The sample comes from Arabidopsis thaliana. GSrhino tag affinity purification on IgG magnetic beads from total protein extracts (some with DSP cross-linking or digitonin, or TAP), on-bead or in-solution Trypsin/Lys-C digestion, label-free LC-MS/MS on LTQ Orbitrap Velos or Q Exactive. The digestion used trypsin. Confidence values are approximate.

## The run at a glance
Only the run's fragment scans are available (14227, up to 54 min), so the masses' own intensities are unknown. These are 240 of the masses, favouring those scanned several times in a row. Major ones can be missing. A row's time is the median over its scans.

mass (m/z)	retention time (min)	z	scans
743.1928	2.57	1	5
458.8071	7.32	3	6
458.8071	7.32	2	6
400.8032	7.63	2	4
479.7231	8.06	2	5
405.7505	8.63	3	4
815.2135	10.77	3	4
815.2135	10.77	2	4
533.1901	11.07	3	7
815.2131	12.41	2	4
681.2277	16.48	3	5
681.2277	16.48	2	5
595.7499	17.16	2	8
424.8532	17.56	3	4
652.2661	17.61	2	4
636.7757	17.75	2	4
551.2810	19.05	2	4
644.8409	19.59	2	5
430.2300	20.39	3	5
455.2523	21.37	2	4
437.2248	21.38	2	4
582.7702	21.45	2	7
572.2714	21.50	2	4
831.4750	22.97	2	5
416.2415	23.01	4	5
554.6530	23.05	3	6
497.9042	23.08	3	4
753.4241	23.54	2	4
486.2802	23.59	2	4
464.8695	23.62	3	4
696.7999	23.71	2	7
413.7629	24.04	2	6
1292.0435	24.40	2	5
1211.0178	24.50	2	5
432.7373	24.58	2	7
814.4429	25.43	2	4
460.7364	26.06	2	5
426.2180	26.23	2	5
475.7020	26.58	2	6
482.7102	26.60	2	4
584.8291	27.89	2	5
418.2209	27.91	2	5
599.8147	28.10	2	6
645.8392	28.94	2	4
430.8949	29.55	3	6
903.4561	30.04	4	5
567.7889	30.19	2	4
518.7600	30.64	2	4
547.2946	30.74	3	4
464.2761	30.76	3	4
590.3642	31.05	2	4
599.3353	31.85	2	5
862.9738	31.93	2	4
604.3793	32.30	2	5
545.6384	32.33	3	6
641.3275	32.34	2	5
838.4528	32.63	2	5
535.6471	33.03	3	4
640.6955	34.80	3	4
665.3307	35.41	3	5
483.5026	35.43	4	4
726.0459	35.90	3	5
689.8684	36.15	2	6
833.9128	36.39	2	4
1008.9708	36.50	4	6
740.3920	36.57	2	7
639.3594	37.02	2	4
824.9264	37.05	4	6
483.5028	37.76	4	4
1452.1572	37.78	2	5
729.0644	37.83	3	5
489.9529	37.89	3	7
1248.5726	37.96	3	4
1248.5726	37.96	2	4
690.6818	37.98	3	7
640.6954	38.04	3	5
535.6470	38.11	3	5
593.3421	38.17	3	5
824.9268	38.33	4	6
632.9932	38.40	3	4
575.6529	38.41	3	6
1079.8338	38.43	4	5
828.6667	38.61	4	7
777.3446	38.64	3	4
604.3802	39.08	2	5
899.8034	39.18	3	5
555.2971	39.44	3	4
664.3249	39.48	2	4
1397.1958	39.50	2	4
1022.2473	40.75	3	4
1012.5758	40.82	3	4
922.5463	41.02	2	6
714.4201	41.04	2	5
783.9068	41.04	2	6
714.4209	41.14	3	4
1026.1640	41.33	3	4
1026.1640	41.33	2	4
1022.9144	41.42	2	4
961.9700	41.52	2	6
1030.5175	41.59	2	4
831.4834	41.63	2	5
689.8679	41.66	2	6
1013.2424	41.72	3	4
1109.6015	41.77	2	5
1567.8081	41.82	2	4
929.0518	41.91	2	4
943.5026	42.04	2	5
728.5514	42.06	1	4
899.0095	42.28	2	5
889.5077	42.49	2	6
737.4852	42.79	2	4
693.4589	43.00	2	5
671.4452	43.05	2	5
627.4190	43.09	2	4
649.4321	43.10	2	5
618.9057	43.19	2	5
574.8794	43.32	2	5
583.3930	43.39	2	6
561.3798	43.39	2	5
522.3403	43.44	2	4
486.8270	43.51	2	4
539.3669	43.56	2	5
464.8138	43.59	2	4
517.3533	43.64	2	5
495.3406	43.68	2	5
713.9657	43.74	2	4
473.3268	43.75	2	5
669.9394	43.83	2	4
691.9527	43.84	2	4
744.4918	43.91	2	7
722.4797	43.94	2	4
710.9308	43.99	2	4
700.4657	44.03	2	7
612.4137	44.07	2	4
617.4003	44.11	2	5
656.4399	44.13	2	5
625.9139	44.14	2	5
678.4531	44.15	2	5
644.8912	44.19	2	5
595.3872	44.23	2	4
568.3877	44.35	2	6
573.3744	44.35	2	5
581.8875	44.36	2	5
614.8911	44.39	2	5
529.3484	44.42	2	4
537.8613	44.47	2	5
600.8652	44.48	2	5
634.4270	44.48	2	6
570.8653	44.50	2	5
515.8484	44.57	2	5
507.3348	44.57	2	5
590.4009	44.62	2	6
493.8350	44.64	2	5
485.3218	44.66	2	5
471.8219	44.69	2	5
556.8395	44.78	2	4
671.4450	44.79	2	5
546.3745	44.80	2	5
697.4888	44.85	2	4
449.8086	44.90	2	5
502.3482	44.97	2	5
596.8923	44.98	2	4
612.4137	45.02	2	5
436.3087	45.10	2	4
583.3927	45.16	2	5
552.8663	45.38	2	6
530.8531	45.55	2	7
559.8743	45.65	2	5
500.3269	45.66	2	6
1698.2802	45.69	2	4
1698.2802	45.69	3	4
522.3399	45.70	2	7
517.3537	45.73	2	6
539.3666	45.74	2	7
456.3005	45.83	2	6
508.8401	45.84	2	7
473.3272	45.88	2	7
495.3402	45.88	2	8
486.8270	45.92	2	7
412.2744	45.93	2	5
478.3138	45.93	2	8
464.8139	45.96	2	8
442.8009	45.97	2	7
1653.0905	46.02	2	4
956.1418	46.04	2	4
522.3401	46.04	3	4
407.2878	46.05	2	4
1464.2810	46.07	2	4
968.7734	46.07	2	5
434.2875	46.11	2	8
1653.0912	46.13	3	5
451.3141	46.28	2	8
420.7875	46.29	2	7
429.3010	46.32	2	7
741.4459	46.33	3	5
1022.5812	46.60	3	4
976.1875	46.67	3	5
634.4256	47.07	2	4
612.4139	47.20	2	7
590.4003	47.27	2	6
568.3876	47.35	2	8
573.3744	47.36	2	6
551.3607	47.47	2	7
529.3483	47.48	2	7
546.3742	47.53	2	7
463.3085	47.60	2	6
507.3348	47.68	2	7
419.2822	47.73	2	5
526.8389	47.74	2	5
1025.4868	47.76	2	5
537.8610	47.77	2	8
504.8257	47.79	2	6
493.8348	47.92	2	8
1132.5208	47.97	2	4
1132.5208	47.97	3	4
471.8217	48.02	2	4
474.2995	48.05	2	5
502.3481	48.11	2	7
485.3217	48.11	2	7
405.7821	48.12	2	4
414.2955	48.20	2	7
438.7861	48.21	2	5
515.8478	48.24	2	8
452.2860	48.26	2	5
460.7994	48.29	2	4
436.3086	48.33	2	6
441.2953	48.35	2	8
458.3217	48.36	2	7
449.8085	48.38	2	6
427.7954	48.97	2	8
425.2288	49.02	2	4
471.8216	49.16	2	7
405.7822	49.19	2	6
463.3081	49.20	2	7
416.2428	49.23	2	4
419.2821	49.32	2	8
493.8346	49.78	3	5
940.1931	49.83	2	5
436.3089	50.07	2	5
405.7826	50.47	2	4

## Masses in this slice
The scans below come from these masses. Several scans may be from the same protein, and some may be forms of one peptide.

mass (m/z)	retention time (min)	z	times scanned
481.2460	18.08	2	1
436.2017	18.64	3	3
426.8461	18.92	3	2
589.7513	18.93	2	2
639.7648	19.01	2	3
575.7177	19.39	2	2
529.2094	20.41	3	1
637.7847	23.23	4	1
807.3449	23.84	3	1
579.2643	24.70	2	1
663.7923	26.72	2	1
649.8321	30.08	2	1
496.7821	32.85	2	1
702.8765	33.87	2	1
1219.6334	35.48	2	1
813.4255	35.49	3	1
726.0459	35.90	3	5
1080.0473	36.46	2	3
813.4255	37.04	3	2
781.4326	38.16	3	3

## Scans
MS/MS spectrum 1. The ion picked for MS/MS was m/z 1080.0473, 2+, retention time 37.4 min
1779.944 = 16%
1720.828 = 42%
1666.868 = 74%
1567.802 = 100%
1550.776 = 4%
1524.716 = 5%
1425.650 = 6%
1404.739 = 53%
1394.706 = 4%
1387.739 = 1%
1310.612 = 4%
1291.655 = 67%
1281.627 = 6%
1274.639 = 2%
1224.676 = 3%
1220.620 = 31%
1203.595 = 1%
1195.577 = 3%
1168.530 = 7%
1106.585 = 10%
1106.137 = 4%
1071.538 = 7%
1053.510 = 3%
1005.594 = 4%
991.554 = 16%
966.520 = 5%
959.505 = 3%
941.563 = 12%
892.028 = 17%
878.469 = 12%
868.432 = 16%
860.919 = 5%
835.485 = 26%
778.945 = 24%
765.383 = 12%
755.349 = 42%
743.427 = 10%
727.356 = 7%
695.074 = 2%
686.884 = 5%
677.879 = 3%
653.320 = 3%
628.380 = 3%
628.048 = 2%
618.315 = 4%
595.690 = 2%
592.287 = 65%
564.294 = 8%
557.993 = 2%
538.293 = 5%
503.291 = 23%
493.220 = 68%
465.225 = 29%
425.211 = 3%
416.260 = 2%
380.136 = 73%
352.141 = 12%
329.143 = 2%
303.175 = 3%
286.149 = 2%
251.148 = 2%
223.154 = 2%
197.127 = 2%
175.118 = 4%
Peak assignments: 175.118 y1, 223.154 internal HI-CO, 251.148 internal HI, 286.149 y2-NH3, 303.175 y2, 352.141 a3, 380.136 b3, 416.260 y3, 465.225 a4, 493.220 b4, 503.291 y4, 564.294 a5, 592.287 b5, 618.315 y5, 727.356 a6, 755.349 b6, 765.383 y6, 868.432 b7, 878.469 y7, 991.554 y8, 1053.510 b9, 1071.538 precursor-NH3^2+, 1106.585 y9, 1168.530 b10, 1203.595 y10-NH3, 1220.620 y10, 1274.639 y11-NH3, 1281.627 b11, 1291.655 y11, 1394.706 b12, 1404.739 y12, 1550.776 y13-NH3, 1567.802 y13, 1666.868 y14, 1779.944 y15
Call: [Gln->pyro-Glu]-QMHIVYLANDILFDSLQR
Chance of being right: 99%
Protein: SUPPRESSOR-OF-WHITE-APRICOT/SURP RNA-binding domain containing protein 1 (SWAP1, O49570)

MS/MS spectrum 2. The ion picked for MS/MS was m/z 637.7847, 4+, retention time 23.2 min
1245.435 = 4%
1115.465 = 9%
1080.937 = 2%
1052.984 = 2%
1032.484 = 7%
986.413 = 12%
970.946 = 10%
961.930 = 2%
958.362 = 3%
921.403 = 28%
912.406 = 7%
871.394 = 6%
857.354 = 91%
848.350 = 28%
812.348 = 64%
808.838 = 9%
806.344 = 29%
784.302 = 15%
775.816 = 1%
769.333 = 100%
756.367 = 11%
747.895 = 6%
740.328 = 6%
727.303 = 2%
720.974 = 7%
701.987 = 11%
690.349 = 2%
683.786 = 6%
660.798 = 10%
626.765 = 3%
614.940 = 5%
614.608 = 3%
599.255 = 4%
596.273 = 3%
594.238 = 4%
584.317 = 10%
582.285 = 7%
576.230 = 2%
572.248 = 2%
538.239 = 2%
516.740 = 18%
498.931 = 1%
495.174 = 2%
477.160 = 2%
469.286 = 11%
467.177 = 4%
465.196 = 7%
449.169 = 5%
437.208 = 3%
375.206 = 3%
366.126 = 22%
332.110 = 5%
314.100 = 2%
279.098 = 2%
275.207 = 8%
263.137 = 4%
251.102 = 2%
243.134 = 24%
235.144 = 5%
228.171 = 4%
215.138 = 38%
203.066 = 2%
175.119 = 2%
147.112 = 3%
Peak assignments: 147.112 y1, 203.066 internal SD, 215.138 a2, 228.171 internal VK, 235.144 y4^2+, 243.134 b2, 251.102 internal SY, 263.137 internal YV, 275.207 y2, 279.098 internal DY, 314.100 internal ESD-H2O, 332.110 internal ESD, 465.196 internal SDYV, 469.286 y4, 495.174 internal ESDY, 584.317 y5, 599.255 internal PSYGGH, 614.608 y17^3+, 614.940 y17^3+ isotope, 626.765 y11^2+, 683.786 y13^2+, 701.987 y19^3+, 740.328 y20^3+, 756.367 y7, 769.333 y21^3+, 808.838 y15^2+, 812.348 y22^3+, 848.350 y16-H2O^2+, 857.354 y16^2+, 871.394 y8, 912.406 y17-H2O^2+, 921.403 y17^2+, 961.930 y18-H2O^2+, 970.946 y18^2+, 986.413 y9, 1115.465 y10
Call: IESDYVKPSYGGHEDDGDDGHKK
Chance of being right: 99%
Protein: Uncharacterized protein (AXX17_At3g31880, A0A178VBF3)

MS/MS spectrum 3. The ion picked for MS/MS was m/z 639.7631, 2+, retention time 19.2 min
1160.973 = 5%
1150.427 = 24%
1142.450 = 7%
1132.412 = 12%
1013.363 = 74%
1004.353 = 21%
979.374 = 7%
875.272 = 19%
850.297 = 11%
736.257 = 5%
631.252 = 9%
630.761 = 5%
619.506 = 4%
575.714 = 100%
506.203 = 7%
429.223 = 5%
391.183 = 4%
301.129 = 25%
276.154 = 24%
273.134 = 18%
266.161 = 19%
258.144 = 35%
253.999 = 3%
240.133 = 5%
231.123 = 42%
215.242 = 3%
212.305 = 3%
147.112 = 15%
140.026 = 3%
Peak assignments: 147.112 y1, 258.144 y2-H2O, 266.161 b2, 273.134 internal HY-CO, 276.154 y2, 301.129 internal HY, 391.183 y3, 429.223 b3, 506.203 y4, 575.714 y9^2+, 630.761 precursor-H2O^2+, 631.252 precursor-NH3^2+, 736.257 y6, 850.297 y7, 1013.363 y8, 1132.412 b9, 1150.427 y9
Call: KHYNDDDDEK
Chance of being right: 90%
Other contenders: KHYDNDDDEK [5%]
Protein: Uncharacterized protein (AXX17_At3g31880, A0A178VBF3)

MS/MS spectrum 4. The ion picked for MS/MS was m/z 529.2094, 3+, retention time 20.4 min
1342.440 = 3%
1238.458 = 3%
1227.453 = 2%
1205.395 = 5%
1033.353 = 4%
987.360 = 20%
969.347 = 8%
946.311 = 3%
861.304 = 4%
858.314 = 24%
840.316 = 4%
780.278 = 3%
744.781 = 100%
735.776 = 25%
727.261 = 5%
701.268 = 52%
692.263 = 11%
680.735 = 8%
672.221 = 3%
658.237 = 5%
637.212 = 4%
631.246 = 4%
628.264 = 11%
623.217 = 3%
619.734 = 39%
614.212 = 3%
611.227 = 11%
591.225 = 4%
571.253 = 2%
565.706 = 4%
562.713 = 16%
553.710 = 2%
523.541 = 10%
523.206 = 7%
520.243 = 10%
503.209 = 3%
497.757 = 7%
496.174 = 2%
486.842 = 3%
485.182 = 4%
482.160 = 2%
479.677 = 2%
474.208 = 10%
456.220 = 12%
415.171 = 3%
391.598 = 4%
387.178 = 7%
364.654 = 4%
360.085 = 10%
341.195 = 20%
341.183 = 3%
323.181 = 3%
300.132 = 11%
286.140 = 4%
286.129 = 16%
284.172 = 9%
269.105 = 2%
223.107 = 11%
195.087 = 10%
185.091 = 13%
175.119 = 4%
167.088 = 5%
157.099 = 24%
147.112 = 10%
Peak assignments: 147.112 y1, 157.099 a2, 185.091 b2, 195.087 internal GH, 284.172 y2, 286.129 y5^2+, 300.132 b6^2+, 323.181 y3-H2O, 341.195 y3, 364.654 b7^2+, 415.171 internal YGGH, 456.220 y4, 479.677 b9^2+, 485.182 y9-H2O^2+, 523.206 precursor-H2O^3+, 523.541 precursor-NH3^3+, 553.710 y10-H2O^2+, 562.713 y10^2+, 565.706 b11^2+, 571.253 y5, 591.225 y11^2+, 611.227 y12-NH3^2+, 614.212 b12-H2O^2+, 619.734 y12^2+, 623.217 b12^2+, 628.264 y6, 692.263 y13-H2O^2+, 701.268 y13^2+, 735.776 y14-H2O^2+, 744.781 y14^2+, 840.316 y8-H2O, 858.314 y8, 969.347 y9-H2O, 987.360 y9, 1238.458 y12
Call: PSYGGHEDDGDDGHK
Chance of being right: 99%
Protein: Uncharacterized protein (AXX17_At3g31880, A0A178VBF3)

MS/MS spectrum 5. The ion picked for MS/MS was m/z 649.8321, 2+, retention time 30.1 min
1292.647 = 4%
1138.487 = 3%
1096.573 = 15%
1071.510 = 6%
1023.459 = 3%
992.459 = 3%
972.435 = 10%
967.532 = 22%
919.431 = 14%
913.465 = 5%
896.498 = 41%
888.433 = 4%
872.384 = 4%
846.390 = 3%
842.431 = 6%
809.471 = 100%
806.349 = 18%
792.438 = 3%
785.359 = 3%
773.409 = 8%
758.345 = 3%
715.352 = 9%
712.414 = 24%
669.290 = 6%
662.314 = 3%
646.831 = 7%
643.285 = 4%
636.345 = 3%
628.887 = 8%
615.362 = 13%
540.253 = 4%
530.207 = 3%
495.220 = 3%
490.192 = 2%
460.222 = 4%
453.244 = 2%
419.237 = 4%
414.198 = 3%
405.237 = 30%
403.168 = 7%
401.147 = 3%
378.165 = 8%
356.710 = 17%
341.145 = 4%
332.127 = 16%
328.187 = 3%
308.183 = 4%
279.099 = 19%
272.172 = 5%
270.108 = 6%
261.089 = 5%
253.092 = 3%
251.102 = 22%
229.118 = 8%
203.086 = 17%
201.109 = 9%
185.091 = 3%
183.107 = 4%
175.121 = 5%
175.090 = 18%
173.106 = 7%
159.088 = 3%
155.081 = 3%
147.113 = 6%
Peak assignments: 175.090 a2, 175.121 y1, 185.091 internal SP, 203.086 b2, 261.089 internal ME, 272.172 y2, 332.127 b3, 356.710 y6^2+, 403.168 b4, 405.237 y7^2+, 419.237 y3, 490.192 b5, 615.362 y5, 712.414 y6, 792.438 y7-NH3, 809.471 y7, 896.498 y8, 967.532 y9, 1096.573 y10
Call: AMEASPPPVFPR
Chance of being right: 99%
Protein: Small ribosomal subunit protein mS23 (Q8LC77)
Likely interfering peptide: IDVYFNEASGGK, 2+, precursor 650.31. Ions: 147.113 y1, 229.118 b2, 328.187 b3, 662.314 y7, 972.435 y9, 1071.510 y10

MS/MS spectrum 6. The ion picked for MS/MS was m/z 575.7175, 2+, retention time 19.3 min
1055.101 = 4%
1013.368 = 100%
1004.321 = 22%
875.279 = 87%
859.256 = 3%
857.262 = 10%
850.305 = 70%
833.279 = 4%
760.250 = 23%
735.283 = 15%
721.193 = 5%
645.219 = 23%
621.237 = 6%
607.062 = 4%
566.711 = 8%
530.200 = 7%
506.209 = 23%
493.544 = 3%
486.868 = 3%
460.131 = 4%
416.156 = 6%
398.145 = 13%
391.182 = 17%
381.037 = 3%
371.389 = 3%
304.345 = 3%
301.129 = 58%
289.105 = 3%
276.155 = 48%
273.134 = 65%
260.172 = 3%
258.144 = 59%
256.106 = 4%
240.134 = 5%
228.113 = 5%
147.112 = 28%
Peak assignments: 147.112 y1, 258.144 y2-H2O, 273.134 a2, 276.155 y2, 301.129 b2, 391.182 y3, 398.145 b3-H2O, 416.156 b3, 460.131 internal DNDD, 506.209 y4, 530.200 b4, 566.711 precursor-H2O^2+, 621.237 y5, 735.283 y6, 760.250 b6, 833.279 y7-NH3, 850.305 y7, 857.262 b7-H2O, 875.279 b7, 1004.321 b8, 1013.368 y8
Call: HYDNDDDEK
Chance of being right: 99%
Protein: Uncharacterized protein (AXX17_At3g31880, A0A178VBF3)

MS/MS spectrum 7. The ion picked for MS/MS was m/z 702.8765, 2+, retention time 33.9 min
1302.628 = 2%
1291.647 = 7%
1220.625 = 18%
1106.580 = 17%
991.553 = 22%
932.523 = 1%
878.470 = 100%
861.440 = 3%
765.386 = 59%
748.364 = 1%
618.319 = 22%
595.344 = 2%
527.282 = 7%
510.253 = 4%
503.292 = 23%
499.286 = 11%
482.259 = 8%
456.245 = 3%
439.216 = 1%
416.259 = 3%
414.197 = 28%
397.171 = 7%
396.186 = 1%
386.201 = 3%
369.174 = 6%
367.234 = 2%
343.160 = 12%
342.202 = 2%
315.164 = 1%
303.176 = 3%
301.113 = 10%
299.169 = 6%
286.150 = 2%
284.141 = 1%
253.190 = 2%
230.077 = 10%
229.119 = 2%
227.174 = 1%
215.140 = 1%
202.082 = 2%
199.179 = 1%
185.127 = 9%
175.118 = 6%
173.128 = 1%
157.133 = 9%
Compared with scan 1, the neutral mass is about 754.34 Da lighter. Shared peaks include that scan's y3, y4, y5, y6, y7, y8, y9 and y10. Shifted by that mass: that scan's b9 to 299.169 (b3 here), b10 to 414.197 (b4 here), b11 to 527.282 (b5 here).
Peak assignments: 157.133 a2, 175.118 y1, 185.127 b2, 199.179 internal IL-CO, 202.082 internal ND-CO, 227.174 internal IL, 229.119 internal DI, 230.077 internal ND, 286.150 y2-NH3, 299.169 b3, 301.113 internal AND, 303.176 y2, 342.202 internal DIL, 343.160 internal NDI, 386.201 a4, 396.186 b4-H2O, 397.171 b4-NH3, 414.197 b4, 416.259 y3, 456.245 internal NDIL, 499.286 a5, 503.292 y4, 510.253 b5-NH3, 527.282 b5, 618.319 y5, 748.364 y6-NH3, 765.386 y6, 861.440 y7-NH3, 878.470 y7, 991.553 y8, 1106.580 y9, 1220.625 y10
Call: LANDILFDSLQR
Chance of being right: 99%
Protein: SUPPRESSOR-OF-WHITE-APRICOT/SURP RNA-binding domain containing protein 1 (SWAP1, O49570)

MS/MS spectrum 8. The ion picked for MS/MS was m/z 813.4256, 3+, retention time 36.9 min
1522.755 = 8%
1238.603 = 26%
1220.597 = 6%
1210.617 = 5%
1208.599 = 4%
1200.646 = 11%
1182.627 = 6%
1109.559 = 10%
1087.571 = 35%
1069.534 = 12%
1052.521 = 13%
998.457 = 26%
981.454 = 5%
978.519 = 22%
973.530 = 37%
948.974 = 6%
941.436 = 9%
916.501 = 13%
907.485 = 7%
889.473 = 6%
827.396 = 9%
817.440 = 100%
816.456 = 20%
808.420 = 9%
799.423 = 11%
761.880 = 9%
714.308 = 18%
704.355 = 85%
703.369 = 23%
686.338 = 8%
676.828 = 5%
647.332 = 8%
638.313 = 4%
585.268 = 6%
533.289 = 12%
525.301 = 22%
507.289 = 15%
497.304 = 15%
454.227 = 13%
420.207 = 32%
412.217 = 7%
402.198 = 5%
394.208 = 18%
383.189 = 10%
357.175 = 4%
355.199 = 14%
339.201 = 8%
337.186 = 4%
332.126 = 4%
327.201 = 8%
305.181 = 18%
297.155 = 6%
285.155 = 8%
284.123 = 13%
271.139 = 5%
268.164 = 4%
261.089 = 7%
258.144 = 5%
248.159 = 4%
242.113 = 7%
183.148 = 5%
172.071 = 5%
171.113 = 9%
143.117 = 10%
Peak assignments: 143.117 a2, 171.113 b2, 172.071 internal NG, 242.113 internal SGP, 248.159 y2, 258.144 b3, 261.089 internal ME, 268.164 internal GPL, 271.139 internal NGV, 284.123 internal PAD, 285.155 internal LNG, 297.155 b4-H2O, 305.181 y3, 327.201 internal GVLG, 332.126 internal AME, 355.199 internal LSGP, 357.175 internal ELN, 383.189 internal PADV, 394.208 b5-H2O, 402.198 y4-H2O, 412.217 b5, 420.207 y4, 454.227 internal PADVA, 497.304 a6, 507.289 b6-H2O, 525.301 b6, 533.289 y5, 585.268 internal PADVAM, 647.332 y6, 686.338 y7-H2O, 704.355 y7, 799.423 y8-H2O, 808.420 b9, 817.440 y8, 889.473 b10-H2O, 907.485 b10, 916.501 y9, 948.974 y19-NH3^2+, 973.530 y10, 978.519 b11, 1087.571 y11, 1109.559 b12, 1200.646 y12, 1210.617 a13, 1220.597 b13-H2O, 1238.603 b13, 1522.755 b16
Call: GLSGPLPADVAMELNGVLGNLN[Deamidated]GTK
Chance of being right: 99%
Protein: SUPPRESSOR-OF-WHITE-APRICOT/SURP RNA-binding domain containing protein 1 (SWAP1, O49570)

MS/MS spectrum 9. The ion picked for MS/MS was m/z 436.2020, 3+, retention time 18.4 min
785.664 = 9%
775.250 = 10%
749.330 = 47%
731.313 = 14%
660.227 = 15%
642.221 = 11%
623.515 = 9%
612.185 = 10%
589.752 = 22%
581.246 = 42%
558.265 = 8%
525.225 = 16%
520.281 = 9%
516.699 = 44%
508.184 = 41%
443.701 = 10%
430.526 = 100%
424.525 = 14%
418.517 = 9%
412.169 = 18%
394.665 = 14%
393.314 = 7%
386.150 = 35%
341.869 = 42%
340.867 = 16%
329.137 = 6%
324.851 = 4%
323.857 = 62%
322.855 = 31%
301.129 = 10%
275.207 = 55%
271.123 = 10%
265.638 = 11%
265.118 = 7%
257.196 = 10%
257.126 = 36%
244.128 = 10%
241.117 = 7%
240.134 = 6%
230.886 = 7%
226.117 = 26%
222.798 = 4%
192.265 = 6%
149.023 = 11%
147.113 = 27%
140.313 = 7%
Peak assignments: 147.113 y1, 240.134 b2-H2O, 241.117 b2-NH3, 244.128 internal DK, 257.196 y2-H2O, 271.123 b4-NH3^2+, 275.207 y2, 301.129 internal YH, 386.150 b6-NH3^2+, 394.665 b6^2+, 430.526 precursor-NH3^3+, 443.701 y7^2+, 508.184 b8-NH3^2+, 516.699 b8^2+, 525.225 y8^2+, 558.265 b4, 581.246 y9-NH3^2+, 589.752 y9^2+, 731.313 y6-H2O, 749.330 y6
Call: KEYHDDEDKK
Chance of being right: 99%
Protein: Uncharacterized protein (AXX17_At3g31880, A0A178VBF3)

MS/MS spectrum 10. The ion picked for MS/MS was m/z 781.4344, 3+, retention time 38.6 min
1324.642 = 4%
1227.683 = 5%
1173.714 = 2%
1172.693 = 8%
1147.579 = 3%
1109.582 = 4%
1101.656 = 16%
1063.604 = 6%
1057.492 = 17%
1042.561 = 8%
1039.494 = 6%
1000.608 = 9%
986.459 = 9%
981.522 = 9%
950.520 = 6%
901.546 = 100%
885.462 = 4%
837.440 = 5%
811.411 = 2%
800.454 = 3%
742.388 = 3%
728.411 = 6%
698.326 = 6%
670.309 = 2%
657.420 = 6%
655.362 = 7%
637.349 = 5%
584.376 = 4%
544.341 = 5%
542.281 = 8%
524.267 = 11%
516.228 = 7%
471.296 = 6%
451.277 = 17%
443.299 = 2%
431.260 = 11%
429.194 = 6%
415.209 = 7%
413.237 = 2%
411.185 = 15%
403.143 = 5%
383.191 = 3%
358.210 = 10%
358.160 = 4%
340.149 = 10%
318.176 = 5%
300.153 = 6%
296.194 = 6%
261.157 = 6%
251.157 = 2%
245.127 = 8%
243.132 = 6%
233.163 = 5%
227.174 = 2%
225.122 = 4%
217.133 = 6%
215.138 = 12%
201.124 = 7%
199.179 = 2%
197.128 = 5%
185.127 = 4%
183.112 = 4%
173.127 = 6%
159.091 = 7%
Peak assignments: 173.127 internal LS-CO, 183.112 internal LS-H2O, 185.127 internal AL, 197.128 internal VP, 199.179 internal LL-CO, 201.124 internal LS, 215.138 a2, 217.133 internal PF-CO, 225.122 b2-H2O, 227.174 internal LL, 243.132 b2, 245.127 internal PF, 261.157 y2, 300.153 internal LDA, 318.176 y3, 340.149 b3-H2O, 358.160 b3, 358.210 internal PFL, 403.143 internal SDEA, 411.185 b4-H2O, 413.237 internal LDAL, 429.194 b4, 431.260 y4, 451.277 y8^2+, 471.296 internal PFLI, 524.267 b5-H2O, 542.281 b5, 544.341 y5, 584.376 internal PFLIL, 637.349 b6-H2O, 655.362 b6, 657.420 y6, 742.388 b7, 901.546 y8, 986.459 b9, 1000.608 y9, 1039.494 b10-H2O, 1057.492 b10, 1101.656 y10, 1172.693 y11, 1324.642 b13-H2O
Call: ELDALLSDEALATVPFLILGNK
Chance of being right: 99%
Protein: Small COPII coat GTPase SAR1B (SAR1B, Q01474)

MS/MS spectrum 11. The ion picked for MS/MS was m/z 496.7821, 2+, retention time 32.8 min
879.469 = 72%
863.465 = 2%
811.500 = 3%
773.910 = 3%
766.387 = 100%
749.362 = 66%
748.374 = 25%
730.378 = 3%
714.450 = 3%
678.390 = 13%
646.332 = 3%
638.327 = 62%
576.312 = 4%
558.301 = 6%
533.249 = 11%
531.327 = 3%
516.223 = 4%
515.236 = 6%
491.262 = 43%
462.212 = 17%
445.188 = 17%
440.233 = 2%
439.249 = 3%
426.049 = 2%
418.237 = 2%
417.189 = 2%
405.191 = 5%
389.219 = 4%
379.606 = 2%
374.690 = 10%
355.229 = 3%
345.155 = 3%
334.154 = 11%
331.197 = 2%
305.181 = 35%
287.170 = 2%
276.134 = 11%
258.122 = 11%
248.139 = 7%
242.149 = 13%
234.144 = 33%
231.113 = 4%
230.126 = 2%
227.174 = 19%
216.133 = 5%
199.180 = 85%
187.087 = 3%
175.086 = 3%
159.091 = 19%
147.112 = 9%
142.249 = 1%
Peak assignments: 147.112 y1, 159.091 imm. W, 199.180 a2, 216.133 y2-H2O, 227.174 b2, 230.126 internal WA-CO, 234.144 y2, 242.149 internal LQ, 248.139 internal QF-CO, 258.122 internal WA, 276.134 internal QF, 287.170 y3-H2O, 305.181 y3, 334.154 internal FW, 345.155 internal WAS, 355.229 b3, 374.690 y6-H2O^2+, 389.219 internal LQF, 405.191 internal FWA, 440.233 y7^2+, 462.212 internal QFW, 491.262 y4, 533.249 internal QFWA, 638.327 y5, 748.374 y6-H2O, 749.362 y6-NH3, 766.387 y6, 879.469 y7
Call: ILQFWASK
Chance of being right: 99%
Protein: SUPPRESSOR-OF-WHITE-APRICOT/SURP RNA-binding domain containing protein 1 (SWAP1, O49570)

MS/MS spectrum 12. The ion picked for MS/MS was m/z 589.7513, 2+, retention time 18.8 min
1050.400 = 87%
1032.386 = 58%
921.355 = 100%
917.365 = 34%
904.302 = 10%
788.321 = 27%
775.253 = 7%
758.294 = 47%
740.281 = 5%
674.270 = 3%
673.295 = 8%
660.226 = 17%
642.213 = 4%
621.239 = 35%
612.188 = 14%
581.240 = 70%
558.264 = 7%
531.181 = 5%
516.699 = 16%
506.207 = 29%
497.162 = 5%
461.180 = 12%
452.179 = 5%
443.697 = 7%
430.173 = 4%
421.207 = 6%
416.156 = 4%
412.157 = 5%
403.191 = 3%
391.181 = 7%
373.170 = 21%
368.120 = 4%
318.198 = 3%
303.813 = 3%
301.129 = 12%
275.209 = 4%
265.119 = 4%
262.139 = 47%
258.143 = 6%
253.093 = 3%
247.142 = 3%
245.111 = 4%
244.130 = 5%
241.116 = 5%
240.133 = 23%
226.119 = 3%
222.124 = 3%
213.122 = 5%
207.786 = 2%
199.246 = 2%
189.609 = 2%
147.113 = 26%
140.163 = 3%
Relative to scan 9, the neutral mass is about 128.10 Da lighter. Recurring here: scan 9's b4, b8^2+ and y1. Moved by the same mass, divided by the ion's charge: that scan's y6 to 621.239 (y5 here), y8^2+ to 461.180 (y7^2+ here).
Peak assignments: 147.113 y1, 240.133 b2-H2O, 241.116 b2-NH3, 244.130 y2-H2O, 245.111 y2-NH3, 253.093 internal HD, 258.143 b2, 262.139 y2, 301.129 internal YH, 368.120 internal HDD, 373.170 y3-H2O, 391.181 y3, 403.191 b3-H2O, 416.156 internal YHD, 421.207 b3, 430.173 internal EYH, 452.179 y7-H2O^2+, 461.180 y7^2+, 497.162 internal HDDE, 506.207 y4, 516.699 b8^2+, 531.181 internal YHDD, 558.264 b4, 581.240 precursor-NH3^2+, 621.239 y5, 673.295 b5, 740.281 y6-H2O, 758.294 y6, 788.321 b6, 917.365 b7, 921.355 y7, 1032.386 b8, 1050.400 y8
Call: KEYHDDEDK
Chance of being right: 99%
Protein: Uncharacterized protein (AXX17_At3g31880, A0A178VBF3)

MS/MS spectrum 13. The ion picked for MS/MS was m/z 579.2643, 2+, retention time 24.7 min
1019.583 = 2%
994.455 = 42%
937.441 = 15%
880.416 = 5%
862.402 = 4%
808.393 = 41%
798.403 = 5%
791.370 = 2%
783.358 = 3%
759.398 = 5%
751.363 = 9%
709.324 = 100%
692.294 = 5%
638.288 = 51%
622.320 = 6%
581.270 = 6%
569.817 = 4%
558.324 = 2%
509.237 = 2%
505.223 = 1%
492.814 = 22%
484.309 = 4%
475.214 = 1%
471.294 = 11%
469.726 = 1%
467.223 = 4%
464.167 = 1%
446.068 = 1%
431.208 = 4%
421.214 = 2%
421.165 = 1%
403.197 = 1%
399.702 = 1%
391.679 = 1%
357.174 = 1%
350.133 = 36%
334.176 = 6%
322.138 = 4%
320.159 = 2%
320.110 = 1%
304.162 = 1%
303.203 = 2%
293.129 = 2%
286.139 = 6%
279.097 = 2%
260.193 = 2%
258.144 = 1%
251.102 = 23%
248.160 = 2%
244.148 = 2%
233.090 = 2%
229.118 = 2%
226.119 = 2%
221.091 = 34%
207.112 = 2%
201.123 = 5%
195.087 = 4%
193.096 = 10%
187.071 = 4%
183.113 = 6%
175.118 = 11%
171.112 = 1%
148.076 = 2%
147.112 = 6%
Peak assignments: 171.112 internal VA, 175.118 y1, 187.071 internal GE, 193.096 a2, 201.123 internal EV-CO, 221.091 b2, 229.118 internal EV, 286.139 internal GEV, 304.162 y2, 322.138 a3, 350.133 b3, 357.174 internal GEVA, 467.223 y3, 581.270 y4, 638.288 y5, 692.294 y6-NH3, 709.324 y6, 791.370 y7-NH3, 808.393 y7, 937.441 y8, 994.455 y9
Call: YGEVAGNYER
Chance of being right: 99%
Protein: a variant or close relative of CCHC-type domain-containing protein (AN1_LOCUS14673, A0A654FI58)

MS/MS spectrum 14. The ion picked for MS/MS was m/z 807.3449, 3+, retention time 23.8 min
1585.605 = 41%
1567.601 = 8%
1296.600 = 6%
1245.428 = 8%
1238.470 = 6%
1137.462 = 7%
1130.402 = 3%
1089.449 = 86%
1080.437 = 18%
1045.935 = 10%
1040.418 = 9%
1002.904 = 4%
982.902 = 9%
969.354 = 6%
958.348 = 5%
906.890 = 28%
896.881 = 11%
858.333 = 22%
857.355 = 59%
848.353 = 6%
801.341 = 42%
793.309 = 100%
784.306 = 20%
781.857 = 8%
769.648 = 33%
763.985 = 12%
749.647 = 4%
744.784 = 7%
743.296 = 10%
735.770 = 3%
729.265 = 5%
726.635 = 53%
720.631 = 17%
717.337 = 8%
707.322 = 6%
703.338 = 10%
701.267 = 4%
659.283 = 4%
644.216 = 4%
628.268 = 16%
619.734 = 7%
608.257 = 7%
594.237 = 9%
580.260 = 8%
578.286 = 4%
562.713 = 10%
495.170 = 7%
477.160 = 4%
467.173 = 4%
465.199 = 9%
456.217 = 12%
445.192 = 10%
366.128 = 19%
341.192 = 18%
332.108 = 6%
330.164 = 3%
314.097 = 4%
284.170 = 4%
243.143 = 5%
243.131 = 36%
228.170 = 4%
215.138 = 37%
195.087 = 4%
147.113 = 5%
Compared with scan 2, this peptide measures about 128.10 Da lighter. The peaks in common include scan 2's b2 and y1. Moved by the same mass, divided by the ion's charge: scan 2's y4 to 341.192 (y3 here), y5 to 456.217 (y4 here), y7 to 628.268 (y6 here), y8 to 743.296 (y7 here), y11^2+ to 562.713 (y10^2+ here).
Peak assignments: 147.113 y1, 195.087 internal GH, 215.138 a2, 228.170 internal VK, 243.131 b2, 284.170 y2, 314.097 internal ESD-H2O, 330.164 b3, 332.108 internal ESD, 341.192 y3, 366.128 internal SDY, 445.192 b4, 456.217 y4, 465.199 internal SDYV, 495.170 internal ESDY, 562.713 y10^2+, 580.260 a5, 608.257 b5, 619.734 y12^2+, 628.268 y6, 701.267 y13^2+, 707.322 b6, 717.337 b13^2+, 726.635 y20^3+, 735.770 y14-H2O^2+, 743.296 y7, 744.784 y14^2+, 769.648 y21^3+, 781.857 b14^2+, 784.306 y15-H2O^2+, 793.309 y15^2+, 801.341 precursor-H2O^3+, 848.353 y16-H2O^2+, 857.355 y16^2+, 896.881 b16^2+, 906.890 y17^2+, 969.354 y9-H2O, 982.902 b18^2+, 1040.418 b19^2+, 1045.935 y19^2+, 1080.437 y20-H2O^2+, 1089.449 y20^2+, 1137.462 b21^2+, 1238.470 y12, 1296.600 b12, 1567.601 y15-H2O, 1585.605 y15
Call: IESDYVKPSYGGHEDDGDDGHK
Chance of being right: 99%
Protein: Uncharacterized protein (AXX17_At3g31880, A0A178VBF3)

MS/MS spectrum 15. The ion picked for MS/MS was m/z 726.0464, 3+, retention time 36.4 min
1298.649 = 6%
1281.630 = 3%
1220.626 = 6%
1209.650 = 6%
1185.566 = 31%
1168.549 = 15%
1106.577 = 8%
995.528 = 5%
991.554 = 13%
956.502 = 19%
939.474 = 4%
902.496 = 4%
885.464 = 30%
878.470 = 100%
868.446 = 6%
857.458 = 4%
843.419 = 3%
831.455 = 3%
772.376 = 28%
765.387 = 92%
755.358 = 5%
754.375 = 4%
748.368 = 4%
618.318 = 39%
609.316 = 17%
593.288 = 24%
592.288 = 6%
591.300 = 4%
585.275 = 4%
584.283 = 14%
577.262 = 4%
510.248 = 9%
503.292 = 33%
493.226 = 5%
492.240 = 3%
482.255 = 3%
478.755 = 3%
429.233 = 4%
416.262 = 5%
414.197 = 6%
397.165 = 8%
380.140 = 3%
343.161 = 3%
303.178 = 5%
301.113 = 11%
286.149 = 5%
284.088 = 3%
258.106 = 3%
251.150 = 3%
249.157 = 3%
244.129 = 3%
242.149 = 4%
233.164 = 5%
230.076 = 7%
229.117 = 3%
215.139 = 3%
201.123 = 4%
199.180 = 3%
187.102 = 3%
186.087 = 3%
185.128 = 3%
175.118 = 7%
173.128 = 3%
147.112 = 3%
Against scan 1, the neutral mass is about 17.04 Da heavier. The peaks in common include that scan's y3, y4, y5, y6, y7, y8, y9 and y10. Shifted by that mass: scan 1's b3 to 397.165, b4 to 510.248, b5 to 609.316, b6 to 772.376, b7 to 885.464.
Peak assignments: 173.128 internal SL-CO, 175.118 y1, 185.128 internal LA, 186.087 internal AN, 201.123 internal SL, 229.117 internal DI, 230.076 internal ND, 242.149 internal LQ, 251.150 internal HI, 286.149 y2-NH3, 301.113 internal AND, 303.178 y2, 343.161 internal NDI, 380.140 b3-NH3, 397.165 b3, 414.197 internal LAND, 416.262 y3, 478.755 b8^2+, 482.255 a4, 492.240 b4-H2O, 493.226 b4-NH3, 503.292 y4, 510.248 b4, 584.283 b10-H2O^2+, 591.300 b5-H2O, 592.288 b5-NH3, 593.288 b10^2+, 609.316 b5, 618.318 y5, 754.375 b6-H2O, 755.358 b6-NH3, 765.387 y6, 772.376 b6, 878.470 y7, 885.464 b7, 939.474 b8-NH3, 956.502 b8, 991.554 y8, 1106.577 y9, 1168.549 b10-NH3, 1185.566 b10, 1220.626 y10, 1281.630 b11-NH3, 1298.649 b11
Call: QMHIVYLANDILFDSLQR
Chance of being right: 99%
Protein: SUPPRESSOR-OF-WHITE-APRICOT/SURP RNA-binding domain containing protein 1 (SWAP1, O49570)

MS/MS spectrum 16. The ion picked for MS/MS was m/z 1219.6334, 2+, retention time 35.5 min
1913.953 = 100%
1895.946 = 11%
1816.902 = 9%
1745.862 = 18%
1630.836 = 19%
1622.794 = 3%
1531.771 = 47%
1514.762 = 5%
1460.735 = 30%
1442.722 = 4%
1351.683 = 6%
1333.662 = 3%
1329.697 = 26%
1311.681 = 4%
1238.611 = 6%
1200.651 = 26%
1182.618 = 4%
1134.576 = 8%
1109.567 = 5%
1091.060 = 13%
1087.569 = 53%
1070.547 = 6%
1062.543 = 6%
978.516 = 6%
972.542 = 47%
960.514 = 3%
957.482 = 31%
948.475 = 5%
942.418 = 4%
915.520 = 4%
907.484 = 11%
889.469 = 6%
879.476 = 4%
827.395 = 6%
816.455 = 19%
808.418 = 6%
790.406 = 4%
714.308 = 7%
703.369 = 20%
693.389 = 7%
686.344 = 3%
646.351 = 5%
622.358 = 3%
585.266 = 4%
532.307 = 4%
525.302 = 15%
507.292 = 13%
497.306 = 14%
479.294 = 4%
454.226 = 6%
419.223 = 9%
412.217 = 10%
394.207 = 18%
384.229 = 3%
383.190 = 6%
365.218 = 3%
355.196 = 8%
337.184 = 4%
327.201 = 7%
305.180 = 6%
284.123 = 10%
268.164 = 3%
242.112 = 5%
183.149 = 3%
The same neutral mass as scan 8, in a different charge state. A modification may sit on another residue here, which would move the fragments between the two sites. Shared peaks include scan 8's b9, b10, b11, b12, b13, y3, y11 and y12.
Peak assignments: 242.112 internal SGP, 268.164 internal GPL, 284.123 internal PAD, 305.180 y3, 327.201 internal GVLG, 355.196 internal LSGP, 365.218 internal GPLP, 383.190 internal PADV, 394.207 b5-H2O, 412.217 b5, 419.223 y4, 454.226 internal PADVA, 497.306 a6, 507.292 b6-H2O, 525.302 b6, 532.307 y5, 585.266 internal PADVAM, 622.358 b7, 646.351 y6, 686.344 y7-NH3, 693.389 b8, 703.369 y7, 790.406 b9-H2O, 808.418 b9, 816.455 y8, 889.469 b10-H2O, 907.484 b10, 915.520 y9, 948.475 y19-H2O^2+, 957.482 y19^2+, 960.514 b11-H2O, 972.542 y10, 978.516 b11, 1062.543 y21^2+, 1070.547 y11-NH3, 1087.569 y11, 1091.060 y22^2+, 1109.567 b12, 1134.576 y23^2+, 1200.651 y12, 1238.611 b13, 1311.681 y13-H2O, 1329.697 y13, 1351.683 b14, 1442.722 y14-H2O, 1460.735 y14, 1531.771 y15, 1622.794 b17, 1630.836 y16, 1745.862 y17, 1816.902 y18, 1895.946 y19-H2O, 1913.953 y19
Call: GLSGPLPADVAMELN[Deamidated]GVLGNLNGTK
Chance of being right: 99%
Protein: SUPPRESSOR-OF-WHITE-APRICOT/SURP RNA-binding domain containing protein 1 (SWAP1, O49570)

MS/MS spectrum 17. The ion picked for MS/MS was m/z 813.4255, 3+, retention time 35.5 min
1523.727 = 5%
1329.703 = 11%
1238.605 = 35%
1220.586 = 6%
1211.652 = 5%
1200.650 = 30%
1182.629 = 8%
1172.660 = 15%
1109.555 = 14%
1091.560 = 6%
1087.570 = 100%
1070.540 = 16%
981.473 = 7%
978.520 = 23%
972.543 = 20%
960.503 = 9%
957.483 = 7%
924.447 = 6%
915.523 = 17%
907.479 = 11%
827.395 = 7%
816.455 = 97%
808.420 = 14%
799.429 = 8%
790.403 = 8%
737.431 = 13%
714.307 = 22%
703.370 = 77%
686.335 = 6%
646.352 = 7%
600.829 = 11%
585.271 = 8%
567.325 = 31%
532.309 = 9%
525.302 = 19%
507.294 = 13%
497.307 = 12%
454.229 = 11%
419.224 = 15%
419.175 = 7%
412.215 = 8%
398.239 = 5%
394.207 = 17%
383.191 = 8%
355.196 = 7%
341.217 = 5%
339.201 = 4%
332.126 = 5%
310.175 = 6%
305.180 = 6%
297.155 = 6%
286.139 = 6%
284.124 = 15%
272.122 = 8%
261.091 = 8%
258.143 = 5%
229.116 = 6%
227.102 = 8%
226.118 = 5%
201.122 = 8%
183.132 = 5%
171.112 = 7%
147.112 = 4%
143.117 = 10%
Same precursor as scan 8. A modification may sit on another residue here, which would move the fragments between the two sites. Shared peaks include scan 8's b9, b10, b11, b12, b13, y3, y11 and y12.
Peak assignments: 143.117 a2, 147.112 y1, 171.112 b2, 201.122 internal LS, 229.116 internal LN[Deamidated], 258.143 b3, 261.091 internal ME, 272.122 internal N[Deamidated]GV, 284.124 internal PAD, 286.139 internal ADV, 297.155 b4-H2O, 305.180 y3, 332.126 internal AME, 355.196 internal LSGP, 383.191 internal PADV, 394.207 b5-H2O, 398.239 internal LGNL, 412.215 b5, 419.224 y4, 454.229 internal PADVA, 497.307 a6, 507.294 b6-H2O, 525.302 b6, 532.309 y5, 585.271 internal PADVAM, 600.829 y12^2+, 646.352 y6, 686.335 y7-NH3, 703.370 y7, 790.403 b9-H2O, 799.429 y8-NH3, 808.420 b9, 816.455 y8, 907.479 b10, 915.523 y9, 957.483 y19^2+, 960.503 b11-H2O, 972.543 y10, 978.520 b11, 1070.540 y11-NH3, 1087.570 y11, 1091.560 b12-H2O, 1109.555 b12, 1182.629 y12-H2O, 1200.650 y12, 1220.586 b13-H2O, 1238.605 b13, 1329.703 y13, 1523.727 b16
Call: GLSGPLPADVAMELN[Deamidated]GVLGNLNGTK
Chance of being right: 99%
Protein: SUPPRESSOR-OF-WHITE-APRICOT/SURP RNA-binding domain containing protein 1 (SWAP1, O49570)

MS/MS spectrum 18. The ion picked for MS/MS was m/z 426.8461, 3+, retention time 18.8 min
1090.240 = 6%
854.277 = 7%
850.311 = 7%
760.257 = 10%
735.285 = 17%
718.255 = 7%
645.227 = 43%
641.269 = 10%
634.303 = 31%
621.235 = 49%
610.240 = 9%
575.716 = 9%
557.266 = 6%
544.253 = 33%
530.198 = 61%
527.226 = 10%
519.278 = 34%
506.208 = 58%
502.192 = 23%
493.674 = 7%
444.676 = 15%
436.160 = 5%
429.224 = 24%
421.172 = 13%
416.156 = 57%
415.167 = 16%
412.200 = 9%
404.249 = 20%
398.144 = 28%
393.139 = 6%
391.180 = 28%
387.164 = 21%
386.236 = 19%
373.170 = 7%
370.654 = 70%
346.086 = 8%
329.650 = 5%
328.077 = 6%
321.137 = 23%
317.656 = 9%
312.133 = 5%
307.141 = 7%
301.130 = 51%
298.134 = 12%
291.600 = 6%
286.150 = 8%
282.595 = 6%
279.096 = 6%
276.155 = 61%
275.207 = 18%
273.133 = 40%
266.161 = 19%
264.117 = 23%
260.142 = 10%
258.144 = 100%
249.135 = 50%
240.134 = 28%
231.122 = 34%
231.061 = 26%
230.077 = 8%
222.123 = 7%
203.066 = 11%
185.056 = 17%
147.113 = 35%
Compared with scan 6, the neutral mass is about 128.10 Da heavier. The peaks in common include that scan's y1, y2, y3, y4, y5, y6 and y7. Shifted by that mass: scan 6's b2 to 429.224 (b3 here), b3 to 544.253 (b4 here).
Peak assignments: 147.113 y1, 203.066 internal DD-CO, 230.077 internal DN, 231.061 internal DD, 249.135 b2-NH3, 258.144 y2-H2O, 264.117 b4-NH3^2+, 266.161 b2, 273.133 internal HY-CO, 276.155 y2, 279.096 internal YD, 301.130 internal HY, 321.137 b5-NH3^2+, 329.650 b5^2+, 346.086 internal DDD, 373.170 y3-H2O, 387.164 b6^2+, 391.180 y3, 393.139 internal YDN, 412.200 b3-NH3, 416.156 internal HYD, 421.172 precursor-NH3^3+, 429.224 b3, 436.160 b7-NH3^2+, 444.676 b7^2+, 493.674 b8-NH3^2+, 502.192 b8^2+, 506.208 y4, 527.226 b4-NH3, 530.198 internal HYDN, 544.253 b4, 575.716 y9^2+, 621.235 y5, 641.269 b5-NH3, 718.255 y6-NH3, 735.285 y6, 850.311 y7
Call: KHYDNDDDEK
Chance of being right: 98%
Protein: Uncharacterized protein (AXX17_At3g31880, A0A178VBF3)

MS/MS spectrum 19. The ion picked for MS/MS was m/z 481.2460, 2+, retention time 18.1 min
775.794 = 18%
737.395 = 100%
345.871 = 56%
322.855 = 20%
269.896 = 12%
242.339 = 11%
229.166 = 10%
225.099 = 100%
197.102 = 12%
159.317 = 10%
Peak assignments: no assignments
Call: not identified

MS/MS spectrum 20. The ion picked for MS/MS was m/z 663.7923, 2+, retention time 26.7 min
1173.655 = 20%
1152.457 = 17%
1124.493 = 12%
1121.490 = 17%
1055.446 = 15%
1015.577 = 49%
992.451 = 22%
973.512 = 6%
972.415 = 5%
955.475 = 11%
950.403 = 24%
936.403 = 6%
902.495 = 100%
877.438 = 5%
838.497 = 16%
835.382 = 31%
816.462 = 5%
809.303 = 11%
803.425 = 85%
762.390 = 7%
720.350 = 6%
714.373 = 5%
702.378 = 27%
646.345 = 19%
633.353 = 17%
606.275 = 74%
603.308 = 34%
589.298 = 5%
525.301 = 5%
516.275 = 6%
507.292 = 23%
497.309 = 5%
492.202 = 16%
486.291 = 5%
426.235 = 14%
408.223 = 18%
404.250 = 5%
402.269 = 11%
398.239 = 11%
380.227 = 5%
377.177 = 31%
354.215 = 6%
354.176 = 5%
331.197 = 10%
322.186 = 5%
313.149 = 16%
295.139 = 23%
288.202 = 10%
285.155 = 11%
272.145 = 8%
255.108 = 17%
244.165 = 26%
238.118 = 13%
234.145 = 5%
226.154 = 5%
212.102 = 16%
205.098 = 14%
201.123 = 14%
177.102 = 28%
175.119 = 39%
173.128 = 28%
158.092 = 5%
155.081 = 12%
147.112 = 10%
Peak assignments: 158.092 y1-NH3, 175.119 y1, 255.108 b2-NH3, 354.176 b3-NH3, 377.177 y3, 492.202 y4, 606.275 y10^2+, 720.350 b6, 809.303 y7, 835.382 b7, 950.403 b8, 1055.446 y9, 1152.457 b10
Call: DRVFAMDDSDR
Chance of being right: 99%
Protein: SUPPRESSOR-OF-WHITE-APRICOT/SURP RNA-binding domain containing protein 1 (SWAP1, O49570)
Likely interfering peptide: GFEDDEGTAGLSK, 2+, precursor 663.30. Ions: 147.112 y1, 205.098 b2, 234.145 y2, 404.250 y4, 633.353 y7, 992.451 y10, 1121.490 y11

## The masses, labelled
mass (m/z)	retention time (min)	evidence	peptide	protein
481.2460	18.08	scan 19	unlabelled	-
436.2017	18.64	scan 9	KEYHDDEDKK	Uncharacterized protein (A0A178VBF3)
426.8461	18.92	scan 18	KHYDNDDDEK	Uncharacterized protein (A0A178VBF3)
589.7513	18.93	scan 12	KEYHDDEDK	Uncharacterized protein (A0A178VBF3)
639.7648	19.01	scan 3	KHYNDDDDEK	Uncharacterized protein (A0A178VBF3)
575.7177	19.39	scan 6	HYDNDDDEK	Uncharacterized protein (A0A178VBF3)
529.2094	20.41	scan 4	PSYGGHEDDGDDGHK	Uncharacterized protein (A0A178VBF3)
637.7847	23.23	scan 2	IESDYVKPSYGGHEDDGDDGHKK	Uncharacterized protein (A0A178VBF3)
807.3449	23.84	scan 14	IESDYVKPSYGGHEDDGDDGHK	Uncharacterized protein (A0A178VBF3)
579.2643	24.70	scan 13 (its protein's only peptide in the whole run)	YGEVAGNYER	a variant or close relative of CCHC-type domain-containing protein (A0A654FI58) (rests on one peptide)
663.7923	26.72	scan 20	DRVFAMDDSDR	SWAP1
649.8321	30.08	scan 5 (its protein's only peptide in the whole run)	AMEASPPPVFPR	Small ribosomal subunit protein mS23 (Q8LC77) (rests on one peptide)
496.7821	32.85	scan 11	ILQFWASK	SWAP1
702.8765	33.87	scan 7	LANDILFDSLQR	SWAP1
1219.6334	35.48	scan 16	GLSGPLPADVAMELN[Deamidated]GVLGNLNGTK	SWAP1
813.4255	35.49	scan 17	GLSGPLPADVAMELN[Deamidated]GVLGNLNGTK	SWAP1
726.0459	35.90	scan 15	QMHIVYLANDILFDSLQR	SWAP1
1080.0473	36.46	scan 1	[Gln->pyro-Glu]-QMHIVYLANDILFDSLQR	SWAP1
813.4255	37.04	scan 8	GLSGPLPADVAMELNGVLGNLN[Deamidated]GTK	SWAP1
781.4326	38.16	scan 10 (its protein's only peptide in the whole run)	ELDALLSDEALATVPFLILGNK	SAR1B (rests on one peptide)

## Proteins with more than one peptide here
- Scans 1, 7, 8, 11, 15, 16, 17 and 20: 5 peptides of SUPPRESSOR-OF-WHITE-APRICOT/SURP RNA-binding domain containing protein 1 (SWAP1, O49570). These scans cover residues 262-286, 312-340 and 382-389 of its 650 residues.
- Scans 2, 3, 4, 6, 9, 12, 14 and 18: 8 peptides of Uncharacterized protein (AXX17_At3g31880, A0A178VBF3). These scans cover residues 126-148, 222-231, 266-275 and 278-287 of its 312 residues.